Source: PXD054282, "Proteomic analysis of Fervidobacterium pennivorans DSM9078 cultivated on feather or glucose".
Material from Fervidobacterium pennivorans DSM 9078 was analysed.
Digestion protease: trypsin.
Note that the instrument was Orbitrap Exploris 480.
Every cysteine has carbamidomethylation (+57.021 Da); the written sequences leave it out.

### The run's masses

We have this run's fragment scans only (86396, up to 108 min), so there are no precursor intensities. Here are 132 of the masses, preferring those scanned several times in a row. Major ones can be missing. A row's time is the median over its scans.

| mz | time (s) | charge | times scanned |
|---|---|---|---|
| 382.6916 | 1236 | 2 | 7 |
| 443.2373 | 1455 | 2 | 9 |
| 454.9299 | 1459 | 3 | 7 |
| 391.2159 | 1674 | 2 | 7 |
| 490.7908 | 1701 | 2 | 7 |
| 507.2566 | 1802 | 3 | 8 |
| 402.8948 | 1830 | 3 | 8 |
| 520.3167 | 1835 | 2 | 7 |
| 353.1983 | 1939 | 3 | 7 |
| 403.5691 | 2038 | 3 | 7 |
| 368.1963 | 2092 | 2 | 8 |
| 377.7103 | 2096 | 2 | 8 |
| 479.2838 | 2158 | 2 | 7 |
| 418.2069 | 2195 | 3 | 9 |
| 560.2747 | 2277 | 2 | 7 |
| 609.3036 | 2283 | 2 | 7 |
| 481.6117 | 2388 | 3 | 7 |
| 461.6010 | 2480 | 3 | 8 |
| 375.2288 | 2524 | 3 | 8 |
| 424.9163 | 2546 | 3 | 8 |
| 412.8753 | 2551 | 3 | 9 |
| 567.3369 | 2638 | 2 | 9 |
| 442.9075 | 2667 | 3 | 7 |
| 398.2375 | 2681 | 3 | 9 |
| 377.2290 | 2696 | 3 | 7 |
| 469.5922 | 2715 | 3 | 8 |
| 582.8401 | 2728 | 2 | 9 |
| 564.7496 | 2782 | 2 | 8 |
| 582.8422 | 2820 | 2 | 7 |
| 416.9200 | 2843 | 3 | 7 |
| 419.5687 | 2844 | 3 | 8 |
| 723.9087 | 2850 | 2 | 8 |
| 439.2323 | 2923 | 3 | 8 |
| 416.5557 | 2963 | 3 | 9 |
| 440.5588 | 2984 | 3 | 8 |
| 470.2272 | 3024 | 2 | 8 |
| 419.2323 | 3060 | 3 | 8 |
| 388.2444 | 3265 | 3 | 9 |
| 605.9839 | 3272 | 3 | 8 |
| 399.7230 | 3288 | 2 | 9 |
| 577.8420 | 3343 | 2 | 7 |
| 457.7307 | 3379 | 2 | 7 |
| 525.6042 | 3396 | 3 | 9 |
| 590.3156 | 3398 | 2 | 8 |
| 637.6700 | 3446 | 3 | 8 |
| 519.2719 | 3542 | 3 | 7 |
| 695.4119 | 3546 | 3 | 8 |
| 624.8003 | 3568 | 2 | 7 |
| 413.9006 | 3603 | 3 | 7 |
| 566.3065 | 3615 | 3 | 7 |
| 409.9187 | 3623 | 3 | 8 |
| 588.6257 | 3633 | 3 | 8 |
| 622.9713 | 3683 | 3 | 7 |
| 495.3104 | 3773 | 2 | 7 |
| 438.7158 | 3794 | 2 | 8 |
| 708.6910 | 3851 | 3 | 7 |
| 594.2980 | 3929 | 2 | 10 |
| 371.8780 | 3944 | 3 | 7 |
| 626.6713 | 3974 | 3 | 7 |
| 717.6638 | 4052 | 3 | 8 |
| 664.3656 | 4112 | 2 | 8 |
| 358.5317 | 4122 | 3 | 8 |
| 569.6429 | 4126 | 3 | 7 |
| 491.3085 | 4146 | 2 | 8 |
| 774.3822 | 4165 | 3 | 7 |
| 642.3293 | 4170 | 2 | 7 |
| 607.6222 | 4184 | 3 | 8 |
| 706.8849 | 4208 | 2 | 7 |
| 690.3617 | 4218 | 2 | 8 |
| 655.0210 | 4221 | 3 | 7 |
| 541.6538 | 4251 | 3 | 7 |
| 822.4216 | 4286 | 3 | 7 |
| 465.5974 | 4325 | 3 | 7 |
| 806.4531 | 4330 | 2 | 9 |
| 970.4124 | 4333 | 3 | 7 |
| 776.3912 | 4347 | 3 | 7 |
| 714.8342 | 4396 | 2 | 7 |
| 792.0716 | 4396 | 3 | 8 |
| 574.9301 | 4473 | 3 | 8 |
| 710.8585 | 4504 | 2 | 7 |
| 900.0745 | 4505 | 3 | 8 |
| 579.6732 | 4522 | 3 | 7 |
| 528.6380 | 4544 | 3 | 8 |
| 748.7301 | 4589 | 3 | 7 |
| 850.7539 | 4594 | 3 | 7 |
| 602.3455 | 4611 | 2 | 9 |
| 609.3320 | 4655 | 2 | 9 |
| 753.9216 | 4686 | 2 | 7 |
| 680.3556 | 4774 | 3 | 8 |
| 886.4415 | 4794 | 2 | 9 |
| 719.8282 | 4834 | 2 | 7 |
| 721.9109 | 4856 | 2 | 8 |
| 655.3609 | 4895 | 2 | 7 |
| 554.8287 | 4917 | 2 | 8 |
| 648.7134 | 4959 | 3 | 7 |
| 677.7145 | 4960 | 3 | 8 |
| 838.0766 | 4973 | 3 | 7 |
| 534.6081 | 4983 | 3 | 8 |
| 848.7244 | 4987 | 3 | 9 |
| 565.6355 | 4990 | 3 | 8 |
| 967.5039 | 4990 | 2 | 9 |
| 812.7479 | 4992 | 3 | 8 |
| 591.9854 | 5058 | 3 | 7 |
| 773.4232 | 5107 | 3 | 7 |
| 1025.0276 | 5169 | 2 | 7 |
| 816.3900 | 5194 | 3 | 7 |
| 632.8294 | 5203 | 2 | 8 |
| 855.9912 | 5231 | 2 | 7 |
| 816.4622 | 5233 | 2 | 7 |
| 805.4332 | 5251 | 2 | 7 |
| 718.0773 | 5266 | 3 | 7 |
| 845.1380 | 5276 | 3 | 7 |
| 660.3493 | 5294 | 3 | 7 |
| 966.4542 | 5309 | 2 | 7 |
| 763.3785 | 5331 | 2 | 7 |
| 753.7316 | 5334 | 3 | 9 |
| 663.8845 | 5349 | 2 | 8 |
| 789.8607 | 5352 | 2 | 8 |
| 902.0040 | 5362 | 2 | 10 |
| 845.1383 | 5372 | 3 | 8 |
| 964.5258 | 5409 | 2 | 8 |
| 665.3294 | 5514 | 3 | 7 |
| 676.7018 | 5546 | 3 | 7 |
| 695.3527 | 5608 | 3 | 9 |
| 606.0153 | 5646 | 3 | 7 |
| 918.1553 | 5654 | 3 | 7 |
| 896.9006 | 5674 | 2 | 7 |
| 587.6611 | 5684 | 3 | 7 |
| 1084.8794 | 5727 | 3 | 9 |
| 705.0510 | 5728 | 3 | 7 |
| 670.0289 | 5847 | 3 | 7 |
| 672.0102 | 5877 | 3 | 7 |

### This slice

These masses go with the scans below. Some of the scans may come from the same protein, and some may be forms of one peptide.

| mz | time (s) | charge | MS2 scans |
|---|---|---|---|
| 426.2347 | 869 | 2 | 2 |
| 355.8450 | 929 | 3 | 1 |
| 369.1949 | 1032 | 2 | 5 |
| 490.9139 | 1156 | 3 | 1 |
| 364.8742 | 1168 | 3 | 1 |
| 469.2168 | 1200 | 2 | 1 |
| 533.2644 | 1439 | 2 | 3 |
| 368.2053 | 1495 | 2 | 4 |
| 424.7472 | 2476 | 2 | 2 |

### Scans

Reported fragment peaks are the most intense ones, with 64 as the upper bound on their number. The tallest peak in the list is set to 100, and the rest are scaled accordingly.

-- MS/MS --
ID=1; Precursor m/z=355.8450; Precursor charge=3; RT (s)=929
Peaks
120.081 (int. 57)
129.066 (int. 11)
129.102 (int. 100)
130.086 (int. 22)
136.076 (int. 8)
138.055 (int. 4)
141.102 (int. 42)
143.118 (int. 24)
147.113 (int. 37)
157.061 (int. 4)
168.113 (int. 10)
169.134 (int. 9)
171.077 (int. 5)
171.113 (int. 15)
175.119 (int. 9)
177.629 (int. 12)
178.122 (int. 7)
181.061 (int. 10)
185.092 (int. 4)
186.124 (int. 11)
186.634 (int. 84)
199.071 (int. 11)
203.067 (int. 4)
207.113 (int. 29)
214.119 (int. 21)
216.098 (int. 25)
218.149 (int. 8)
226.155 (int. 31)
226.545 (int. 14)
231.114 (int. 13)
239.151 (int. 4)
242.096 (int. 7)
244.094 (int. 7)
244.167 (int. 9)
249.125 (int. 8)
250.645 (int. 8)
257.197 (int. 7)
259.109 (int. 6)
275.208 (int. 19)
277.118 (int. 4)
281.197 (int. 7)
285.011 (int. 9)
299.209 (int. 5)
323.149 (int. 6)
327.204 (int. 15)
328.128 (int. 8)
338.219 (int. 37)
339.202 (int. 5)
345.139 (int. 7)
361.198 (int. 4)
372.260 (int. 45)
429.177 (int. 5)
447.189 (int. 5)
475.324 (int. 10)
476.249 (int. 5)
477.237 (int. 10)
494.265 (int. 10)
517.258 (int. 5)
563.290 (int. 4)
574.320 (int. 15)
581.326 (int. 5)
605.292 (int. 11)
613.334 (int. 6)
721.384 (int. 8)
What each peak is: y1+ at 147.113, y2+ at 275.208, y3+ at 372.260, y3++ at 186.634, y5+ at 574.320, y6+ at 721.384, y6++ at 361.198, b2+ at 216.098, b3+ at 345.139, y1-H2O+ at 129.102, y1-NH3+ at 130.086, y2-H2O+ at 257.197, y3-NH3++ at 178.122, b2-NH3+ at 199.071, int FSDP at 447.189, immonium F at 120.081
Candidate sequences:
  TNEFSDPKK (0.99)
Protein: ABC-type transport system, periplasmic component/surface lipoprotein (Ferpe_0004, H9U9H4)

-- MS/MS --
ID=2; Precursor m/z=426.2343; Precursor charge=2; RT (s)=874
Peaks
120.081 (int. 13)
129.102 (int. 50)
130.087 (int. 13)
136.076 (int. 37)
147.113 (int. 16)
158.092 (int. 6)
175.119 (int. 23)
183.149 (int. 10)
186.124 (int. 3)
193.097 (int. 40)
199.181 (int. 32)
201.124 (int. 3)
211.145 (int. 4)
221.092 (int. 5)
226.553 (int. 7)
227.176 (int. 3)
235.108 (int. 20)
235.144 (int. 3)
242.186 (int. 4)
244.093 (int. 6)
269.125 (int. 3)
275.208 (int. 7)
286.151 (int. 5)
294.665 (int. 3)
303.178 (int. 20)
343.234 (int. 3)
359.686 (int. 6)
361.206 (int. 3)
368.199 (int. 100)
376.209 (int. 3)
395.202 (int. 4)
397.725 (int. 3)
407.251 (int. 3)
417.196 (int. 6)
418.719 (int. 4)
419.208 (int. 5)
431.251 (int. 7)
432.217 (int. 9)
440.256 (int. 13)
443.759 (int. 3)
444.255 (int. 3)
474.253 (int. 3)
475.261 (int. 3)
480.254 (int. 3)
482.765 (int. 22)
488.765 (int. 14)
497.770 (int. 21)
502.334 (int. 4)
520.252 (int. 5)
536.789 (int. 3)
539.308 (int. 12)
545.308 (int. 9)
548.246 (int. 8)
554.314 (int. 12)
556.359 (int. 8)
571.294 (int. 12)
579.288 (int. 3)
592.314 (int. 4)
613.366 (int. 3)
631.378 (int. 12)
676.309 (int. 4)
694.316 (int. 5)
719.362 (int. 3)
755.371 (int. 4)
What each peak is: y1+ at 147.113, y2+ at 275.208, y4+ at 502.334, y5+ at 631.378, y6++ at 397.725, b2+ at 221.092, y1-H2O+ at 129.102, y1-NH3+ at 130.087, y5-H2O+ at 613.366, a2+ at 193.097, immonium Y at 136.076
Candidate sequences:
  GYENIKK (0.95)
Protein: ABC-type transport system, periplasmic component/surface lipoprotein (Ferpe_0004, H9U9H4)

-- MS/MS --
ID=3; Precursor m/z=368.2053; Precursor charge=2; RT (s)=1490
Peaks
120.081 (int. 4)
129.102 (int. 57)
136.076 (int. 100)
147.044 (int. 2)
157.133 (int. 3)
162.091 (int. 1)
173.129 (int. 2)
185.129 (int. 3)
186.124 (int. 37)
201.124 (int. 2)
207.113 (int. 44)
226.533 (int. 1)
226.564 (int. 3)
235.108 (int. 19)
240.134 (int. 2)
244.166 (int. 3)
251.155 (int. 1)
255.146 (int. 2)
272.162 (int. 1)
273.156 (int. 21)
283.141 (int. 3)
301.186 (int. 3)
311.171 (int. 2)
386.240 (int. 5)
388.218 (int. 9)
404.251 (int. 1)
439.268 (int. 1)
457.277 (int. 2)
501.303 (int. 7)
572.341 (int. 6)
What each peak is: y2+ at 244.166, y3+ at 301.186, y4+ at 388.218, y5+ at 501.303, y5++ at 251.155, y6+ at 572.341, b2+ at 235.108, a2+ at 207.113, int AL-CO at 157.133, int LS-CO at 173.129, int AL at 185.129, int GK at 186.124, int LS at 201.124, int SGK-H2O at 255.146, int ALS at 272.162, int SGK at 273.156, int LSGK at 386.240, immonium Y at 136.076
Candidate sequences:
  YALSGKP (0.99)
Protein: ABC-type transport system, periplasmic component/surface lipoprotein (Ferpe_0004, H9U9H4)

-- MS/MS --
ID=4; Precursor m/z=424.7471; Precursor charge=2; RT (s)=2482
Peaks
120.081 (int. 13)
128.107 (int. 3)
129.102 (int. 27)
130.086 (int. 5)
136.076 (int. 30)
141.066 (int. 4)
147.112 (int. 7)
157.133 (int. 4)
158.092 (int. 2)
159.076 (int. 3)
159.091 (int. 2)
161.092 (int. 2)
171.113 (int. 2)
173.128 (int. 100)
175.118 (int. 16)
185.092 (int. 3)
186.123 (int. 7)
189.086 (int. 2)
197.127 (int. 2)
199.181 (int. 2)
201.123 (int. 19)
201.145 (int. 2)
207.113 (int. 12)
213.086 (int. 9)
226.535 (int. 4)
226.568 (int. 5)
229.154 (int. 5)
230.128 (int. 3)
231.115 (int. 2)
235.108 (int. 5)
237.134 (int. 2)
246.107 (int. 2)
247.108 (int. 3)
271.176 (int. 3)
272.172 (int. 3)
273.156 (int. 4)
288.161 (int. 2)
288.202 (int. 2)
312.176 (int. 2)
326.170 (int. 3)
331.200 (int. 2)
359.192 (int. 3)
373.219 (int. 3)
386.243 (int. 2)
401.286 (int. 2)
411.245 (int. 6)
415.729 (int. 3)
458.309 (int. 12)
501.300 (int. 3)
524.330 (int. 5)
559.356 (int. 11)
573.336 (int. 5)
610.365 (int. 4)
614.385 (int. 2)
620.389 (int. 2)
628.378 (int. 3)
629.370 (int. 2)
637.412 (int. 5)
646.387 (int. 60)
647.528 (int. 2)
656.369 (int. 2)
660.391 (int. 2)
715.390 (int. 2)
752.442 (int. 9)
What each peak is: y2+ at 229.154, y5+ at 501.300, y6+ at 614.385, b2+ at 235.108, a2+ at 207.113, immonium Y at 136.076
Candidate sequences:
  YALSGKPL (0.30)
  something else (0.70)
Protein: ABC-type transport system, periplasmic component/surface lipoprotein (Ferpe_0004, H9U9H4), if the peptide is right

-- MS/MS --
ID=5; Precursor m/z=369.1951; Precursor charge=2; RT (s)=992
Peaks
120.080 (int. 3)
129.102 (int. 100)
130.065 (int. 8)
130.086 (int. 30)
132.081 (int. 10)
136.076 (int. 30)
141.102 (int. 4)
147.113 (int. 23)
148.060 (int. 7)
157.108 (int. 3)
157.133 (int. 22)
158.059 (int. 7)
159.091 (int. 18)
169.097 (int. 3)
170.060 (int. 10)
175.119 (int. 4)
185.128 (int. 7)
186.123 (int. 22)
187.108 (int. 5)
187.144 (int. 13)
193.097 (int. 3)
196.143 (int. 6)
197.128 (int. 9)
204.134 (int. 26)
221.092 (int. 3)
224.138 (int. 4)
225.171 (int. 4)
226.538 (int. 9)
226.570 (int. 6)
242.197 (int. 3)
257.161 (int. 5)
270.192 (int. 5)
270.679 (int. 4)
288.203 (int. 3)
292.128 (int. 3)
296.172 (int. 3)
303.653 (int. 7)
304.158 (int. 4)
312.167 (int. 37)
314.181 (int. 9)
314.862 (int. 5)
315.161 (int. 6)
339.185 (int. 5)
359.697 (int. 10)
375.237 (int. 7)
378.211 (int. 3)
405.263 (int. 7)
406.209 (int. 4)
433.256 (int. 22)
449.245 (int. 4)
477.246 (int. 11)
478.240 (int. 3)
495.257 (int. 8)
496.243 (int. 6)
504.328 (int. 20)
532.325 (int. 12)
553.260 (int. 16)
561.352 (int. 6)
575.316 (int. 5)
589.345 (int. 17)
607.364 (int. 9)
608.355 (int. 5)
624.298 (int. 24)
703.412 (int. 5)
What each peak is: y1+ at 148.060, y4+ at 496.243, y5+ at 553.260, y6+ at 624.298, b2+ at 185.128, b3-H2O+ at 224.138, a2+ at 157.133, immonium Y at 136.076
Candidate sequences:
  LAGKGYE (0.60)
  something else (0.40)
Protein: ABC-type transport system, periplasmic component/surface lipoprotein (Ferpe_0004, H9U9H4), if the peptide is right

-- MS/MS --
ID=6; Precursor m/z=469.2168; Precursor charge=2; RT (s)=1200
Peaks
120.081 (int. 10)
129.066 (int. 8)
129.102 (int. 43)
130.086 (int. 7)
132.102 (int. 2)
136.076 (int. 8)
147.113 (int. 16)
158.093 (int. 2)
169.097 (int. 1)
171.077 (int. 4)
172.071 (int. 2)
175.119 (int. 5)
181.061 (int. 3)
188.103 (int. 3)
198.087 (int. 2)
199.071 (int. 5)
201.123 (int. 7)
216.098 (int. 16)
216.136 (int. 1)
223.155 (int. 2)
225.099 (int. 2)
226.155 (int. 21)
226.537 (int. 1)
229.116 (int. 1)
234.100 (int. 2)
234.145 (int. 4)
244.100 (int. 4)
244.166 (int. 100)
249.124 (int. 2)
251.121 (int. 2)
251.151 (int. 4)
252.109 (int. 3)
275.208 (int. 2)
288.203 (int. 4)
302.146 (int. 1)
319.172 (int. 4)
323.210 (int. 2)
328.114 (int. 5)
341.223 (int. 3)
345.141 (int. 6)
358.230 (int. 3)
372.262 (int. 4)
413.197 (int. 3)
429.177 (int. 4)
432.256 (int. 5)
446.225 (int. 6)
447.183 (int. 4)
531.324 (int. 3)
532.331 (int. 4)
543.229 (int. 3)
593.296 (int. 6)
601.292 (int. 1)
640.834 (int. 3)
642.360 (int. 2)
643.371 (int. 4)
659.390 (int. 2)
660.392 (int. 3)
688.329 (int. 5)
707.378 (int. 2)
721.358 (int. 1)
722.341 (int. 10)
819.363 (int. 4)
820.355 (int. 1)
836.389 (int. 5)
Compared with scan 1, this peptide measures about 128.09 Da lighter. Recurring here: scan 1's b2+, b3+ and y1+. Moved by the same mass: scan 1's y3+ to 244.166 (y2+ here), y5+ to 446.225 (y4+ here), y6+ to 593.296 (y5+ here).
What each peak is: y1+ at 147.113, y2+ at 244.166, y4+ at 446.225, y5+ at 593.296, y6+ at 722.341, b2+ at 216.098, b3+ at 345.141, y1-H2O+ at 129.102, y1-NH3+ at 130.086, y2-H2O+ at 226.155, b2-H2O+ at 198.087, b2-NH3+ at 199.071, b3-NH3+ at 328.114, a2+ at 188.103, immonium F at 120.081
Candidate sequences:
  TNEFSDPK (0.99)
Protein: ABC-type transport system, periplasmic component/surface lipoprotein (Ferpe_0004, H9U9H4)

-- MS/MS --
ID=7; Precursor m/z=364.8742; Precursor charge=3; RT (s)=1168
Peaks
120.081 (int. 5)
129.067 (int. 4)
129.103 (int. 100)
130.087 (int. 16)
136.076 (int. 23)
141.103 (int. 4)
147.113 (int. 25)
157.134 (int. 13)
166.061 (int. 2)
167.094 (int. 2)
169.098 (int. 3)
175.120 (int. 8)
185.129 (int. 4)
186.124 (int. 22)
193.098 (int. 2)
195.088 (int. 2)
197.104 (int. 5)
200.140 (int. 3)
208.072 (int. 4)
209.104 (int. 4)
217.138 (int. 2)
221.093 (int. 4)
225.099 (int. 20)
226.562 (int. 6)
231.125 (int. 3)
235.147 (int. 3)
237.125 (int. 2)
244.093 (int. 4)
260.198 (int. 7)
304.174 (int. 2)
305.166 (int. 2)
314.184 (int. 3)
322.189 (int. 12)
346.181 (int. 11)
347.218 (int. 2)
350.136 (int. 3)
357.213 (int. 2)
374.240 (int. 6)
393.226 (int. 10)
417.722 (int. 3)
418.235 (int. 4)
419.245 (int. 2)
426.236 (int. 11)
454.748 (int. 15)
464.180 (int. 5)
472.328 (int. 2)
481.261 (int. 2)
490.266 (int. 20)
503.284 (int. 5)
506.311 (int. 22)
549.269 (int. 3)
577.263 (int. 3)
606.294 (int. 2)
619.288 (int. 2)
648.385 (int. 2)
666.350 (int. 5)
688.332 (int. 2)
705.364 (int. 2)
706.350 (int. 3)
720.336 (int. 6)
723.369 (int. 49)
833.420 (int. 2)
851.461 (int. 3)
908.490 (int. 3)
What each peak is: y1+ at 147.113, y2+ at 260.198, y3+ at 374.240, y4+ at 503.284, y5+ at 666.350, y6+ at 723.369, y7+ at 851.461, y7++ at 426.236, y8+ at 908.490, y8++ at 454.748, y9++ at 490.266, b2+ at 185.129, b8+ at 833.420, y1-H2O+ at 129.103, y1-NH3+ at 130.087, y3-NH3+ at 357.213, y6-H2O+ at 705.364, y6-NH3+ at 706.350, y7-NH3++ at 417.722, y9-H2O++ at 481.261, a2+ at 157.134, int AG at 129.067, int GK at 186.124, int GY-CO at 193.098, int GY at 221.093, int EN at 244.093, int AGKG at 314.184, int GYE at 350.136, int GYEN at 464.180, immonium Y at 136.076
Candidate sequences:
  LAGKGYENIK (0.99)
Protein: ABC-type transport system, periplasmic component/surface lipoprotein (Ferpe_0004, H9U9H4)

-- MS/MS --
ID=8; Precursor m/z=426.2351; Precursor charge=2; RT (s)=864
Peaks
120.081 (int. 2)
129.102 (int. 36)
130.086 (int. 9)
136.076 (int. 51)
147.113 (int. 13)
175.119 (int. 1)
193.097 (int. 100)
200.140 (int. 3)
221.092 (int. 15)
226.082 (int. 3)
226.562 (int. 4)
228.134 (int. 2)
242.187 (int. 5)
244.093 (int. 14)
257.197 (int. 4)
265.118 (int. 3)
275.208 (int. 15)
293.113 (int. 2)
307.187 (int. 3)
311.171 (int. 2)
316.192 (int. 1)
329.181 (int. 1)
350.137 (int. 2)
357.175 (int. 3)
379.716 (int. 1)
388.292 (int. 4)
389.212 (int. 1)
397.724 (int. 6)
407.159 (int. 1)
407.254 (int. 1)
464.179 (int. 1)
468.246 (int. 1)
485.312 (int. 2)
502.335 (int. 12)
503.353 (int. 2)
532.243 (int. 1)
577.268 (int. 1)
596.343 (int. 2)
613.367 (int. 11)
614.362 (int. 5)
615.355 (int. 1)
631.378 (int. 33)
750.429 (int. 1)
Same precursor as scan 2 and at about the same time. Recurring here: that scan's b2+, y1+, y2+, y4+, y5+ and y6++.
What each peak is: y1+ at 147.113, y2+ at 275.208, y3+ at 388.292, y4+ at 502.335, y5+ at 631.378, y5++ at 316.192, y6++ at 397.724, b2+ at 221.092, b3+ at 350.137, b4+ at 464.179, y1-H2O+ at 129.102, y1-NH3+ at 130.086, y2-H2O+ at 257.197, y4-NH3+ at 485.312, y5-H2O+ at 613.367, y5-H2O++ at 307.187, y6-NH3++ at 389.212, a2+ at 193.097, int NI-CO at 200.140, int EN-H2O at 226.082, int NI at 228.134, int IK at 242.187, int EN at 244.093, int YE-CO at 265.118, int YE at 293.113, int ENI at 357.175, int YEN at 407.159, immonium Y at 136.076
Candidate sequences:
  GYENIKK (0.99)
Protein: ABC-type transport system, periplasmic component/surface lipoprotein (Ferpe_0004, H9U9H4)

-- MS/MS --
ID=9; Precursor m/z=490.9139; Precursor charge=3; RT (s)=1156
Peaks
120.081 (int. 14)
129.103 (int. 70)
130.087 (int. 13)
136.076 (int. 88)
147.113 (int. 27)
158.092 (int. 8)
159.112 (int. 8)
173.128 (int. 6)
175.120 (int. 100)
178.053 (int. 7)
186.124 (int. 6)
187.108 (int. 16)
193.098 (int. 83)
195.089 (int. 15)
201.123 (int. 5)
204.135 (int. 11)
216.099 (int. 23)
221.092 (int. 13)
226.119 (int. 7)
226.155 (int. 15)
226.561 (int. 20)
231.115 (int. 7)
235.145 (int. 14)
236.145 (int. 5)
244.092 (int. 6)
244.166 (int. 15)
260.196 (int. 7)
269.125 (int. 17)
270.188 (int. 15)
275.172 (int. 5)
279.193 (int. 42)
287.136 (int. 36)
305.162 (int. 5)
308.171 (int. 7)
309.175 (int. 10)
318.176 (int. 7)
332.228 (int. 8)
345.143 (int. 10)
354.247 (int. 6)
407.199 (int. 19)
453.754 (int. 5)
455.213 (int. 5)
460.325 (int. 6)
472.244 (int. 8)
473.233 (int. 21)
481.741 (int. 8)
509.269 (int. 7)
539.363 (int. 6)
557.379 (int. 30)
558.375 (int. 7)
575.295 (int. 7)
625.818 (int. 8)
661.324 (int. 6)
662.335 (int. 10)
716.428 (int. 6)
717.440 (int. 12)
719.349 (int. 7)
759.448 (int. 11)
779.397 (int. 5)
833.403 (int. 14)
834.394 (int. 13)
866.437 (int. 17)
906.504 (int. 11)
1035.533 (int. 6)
What each peak is: y1+ at 147.113, y2+ at 204.135, y3+ at 332.228, y4+ at 460.325, y5+ at 557.379, y5++ at 279.193, y7+ at 759.448, y8+ at 906.504, y8++ at 453.754, y9+ at 1035.533, y10++ at 575.295, y11++ at 625.818, b2+ at 221.092, y1-H2O+ at 129.103, y1-NH3+ at 130.087, y2-H2O+ at 186.124, y2-NH3+ at 187.108, y9-H2O++ at 509.269, a2+ at 193.098, int TNE at 345.143, immonium F at 120.081, immonium Y at 136.076
Candidate sequences:
  GYTNEFSDPKKGK (0.99)
Protein: ABC-type transport system, periplasmic component/surface lipoprotein (Ferpe_0004, H9U9H4)

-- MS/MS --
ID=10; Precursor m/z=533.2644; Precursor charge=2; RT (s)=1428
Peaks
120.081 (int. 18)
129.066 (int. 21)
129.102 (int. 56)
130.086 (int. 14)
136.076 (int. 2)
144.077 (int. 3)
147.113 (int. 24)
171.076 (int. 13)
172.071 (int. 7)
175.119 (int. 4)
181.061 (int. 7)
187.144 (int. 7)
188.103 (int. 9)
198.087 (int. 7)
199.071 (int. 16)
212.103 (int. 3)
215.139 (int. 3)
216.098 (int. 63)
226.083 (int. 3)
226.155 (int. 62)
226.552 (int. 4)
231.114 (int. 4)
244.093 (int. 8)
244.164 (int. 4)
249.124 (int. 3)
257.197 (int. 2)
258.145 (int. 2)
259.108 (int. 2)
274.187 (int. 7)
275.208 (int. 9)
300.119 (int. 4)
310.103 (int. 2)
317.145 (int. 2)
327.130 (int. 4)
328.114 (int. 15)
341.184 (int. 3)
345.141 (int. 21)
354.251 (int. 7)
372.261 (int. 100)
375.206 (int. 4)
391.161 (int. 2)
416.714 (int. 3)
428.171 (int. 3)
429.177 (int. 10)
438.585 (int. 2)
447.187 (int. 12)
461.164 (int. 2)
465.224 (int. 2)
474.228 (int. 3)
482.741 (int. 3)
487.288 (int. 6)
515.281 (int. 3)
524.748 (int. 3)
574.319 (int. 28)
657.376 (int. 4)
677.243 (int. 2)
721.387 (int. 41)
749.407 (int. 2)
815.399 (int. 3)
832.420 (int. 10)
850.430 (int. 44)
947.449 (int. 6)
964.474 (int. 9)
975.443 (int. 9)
The same neutral mass as scan 1, in a different charge state, but 8 min later. Shared peaks include that scan's b2+, b3+, y1+, y2+, y3+, y5+ and y6+.
What each peak is: y1+ at 147.113, y2+ at 275.208, y3+ at 372.261, y4+ at 487.288, y5+ at 574.319, y6+ at 721.387, y7+ at 850.430, y8+ at 964.474, y8++ at 482.741, b2+ at 216.098, b3+ at 345.141, y1-H2O+ at 129.102, y1-NH3+ at 130.086, y2-H2O+ at 257.197, y3-H2O+ at 354.251, y7-H2O+ at 832.420, y7-H2O++ at 416.714, y8-NH3+ at 947.449, y8-NH3++ at 474.228, b2-H2O+ at 198.087, b2-NH3+ at 199.071, b3-H2O+ at 327.130, b3-NH3+ at 328.114, b6-NH3+ at 677.243, a2+ at 188.103, a3+ at 317.145, parent-NH3++ at 524.748, int NE-H2O at 226.083, int PK at 226.155, int NE at 244.093, int SDP at 300.119, int DPK at 341.184, int NEF at 391.161, int FSDP at 447.187, immonium F at 120.081
Candidate sequences:
  TNEFSDPKK (0.99)
Protein: ABC-type transport system, periplasmic component/surface lipoprotein (Ferpe_0004, H9U9H4)

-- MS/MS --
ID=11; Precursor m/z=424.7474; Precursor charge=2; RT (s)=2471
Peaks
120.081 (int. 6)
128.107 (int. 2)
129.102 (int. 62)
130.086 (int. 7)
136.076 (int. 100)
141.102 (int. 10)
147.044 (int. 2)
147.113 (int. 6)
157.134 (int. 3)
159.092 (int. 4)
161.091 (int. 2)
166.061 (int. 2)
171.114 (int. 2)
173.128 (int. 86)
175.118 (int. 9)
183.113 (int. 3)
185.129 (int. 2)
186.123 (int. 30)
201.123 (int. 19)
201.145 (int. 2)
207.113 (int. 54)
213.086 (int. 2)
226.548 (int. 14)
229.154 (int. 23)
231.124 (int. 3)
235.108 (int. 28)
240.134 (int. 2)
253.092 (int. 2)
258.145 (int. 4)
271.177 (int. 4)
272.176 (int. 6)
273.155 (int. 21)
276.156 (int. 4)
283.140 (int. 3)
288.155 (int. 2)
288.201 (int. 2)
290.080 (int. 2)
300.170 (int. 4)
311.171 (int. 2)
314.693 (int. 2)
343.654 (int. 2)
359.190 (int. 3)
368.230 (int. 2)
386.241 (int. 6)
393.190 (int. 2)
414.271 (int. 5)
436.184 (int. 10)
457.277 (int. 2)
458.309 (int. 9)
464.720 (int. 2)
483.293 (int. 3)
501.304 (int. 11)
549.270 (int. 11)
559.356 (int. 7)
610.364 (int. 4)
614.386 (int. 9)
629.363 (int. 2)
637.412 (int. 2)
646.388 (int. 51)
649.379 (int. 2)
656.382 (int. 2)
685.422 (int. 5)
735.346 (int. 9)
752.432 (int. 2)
Compared with scan 3, this peptide measures about 113.08 Da heavier. Shared peaks include that scan's b2+. Shifted by that mass: that scan's y3+ to 414.271 (y4+ here), y4+ to 501.304 (y5+ here), y5+ to 614.386 (y6+ here), y6+ to 685.422 (y7+ here).
What each peak is: y2+ at 229.154, y4+ at 414.271, y5+ at 501.304, y6+ at 614.386, y7+ at 685.422, b2+ at 235.108, y5-H2O+ at 483.293, a2+ at 207.113, int LSG-H2O at 240.134, int LSG at 258.145, int SGK at 273.155, int LSGK at 386.241, immonium Y at 136.076
Candidate sequences:
  YALSGKPL (0.85)
  something else (0.15)
Protein: ABC-type transport system, periplasmic component/surface lipoprotein (Ferpe_0004, H9U9H4)

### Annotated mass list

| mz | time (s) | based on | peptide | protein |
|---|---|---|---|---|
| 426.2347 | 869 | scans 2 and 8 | GYENIKK | ABC-type transport system, periplasmic component/surface lipoprotein (H9U9H4) |
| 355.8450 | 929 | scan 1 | TNEFSDPKK | ABC-type transport system, periplasmic component/surface lipoprotein (H9U9H4) |
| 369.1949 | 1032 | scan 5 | LAGKGYE (uncertain) | ABC-type transport system, periplasmic component/surface lipoprotein (H9U9H4), if the peptide is right |
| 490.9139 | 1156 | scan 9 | GYTNEFSDPKKGK | ABC-type transport system, periplasmic component/surface lipoprotein (H9U9H4) |
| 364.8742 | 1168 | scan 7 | LAGKGYENIK | ABC-type transport system, periplasmic component/surface lipoprotein (H9U9H4) |
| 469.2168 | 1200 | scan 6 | TNEFSDPK | ABC-type transport system, periplasmic component/surface lipoprotein (H9U9H4) |
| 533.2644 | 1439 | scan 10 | TNEFSDPKK | ABC-type transport system, periplasmic component/surface lipoprotein (H9U9H4) |
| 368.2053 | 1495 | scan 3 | YALSGKP | ABC-type transport system, periplasmic component/surface lipoprotein (H9U9H4) |
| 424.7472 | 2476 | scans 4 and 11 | YALSGKPL | ABC-type transport system, periplasmic component/surface lipoprotein (H9U9H4) |

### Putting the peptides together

- Scans 1, 2, 3, 6, 7, 8, 9, 10 and 11: 7 peptides of ABC-type transport system, periplasmic component/surface lipoprotein (Ferpe_0004, H9U9H4). These scans cover residues 188-200 and 236-254 of its 366 residues. Scans 4 and 5 may belong here too.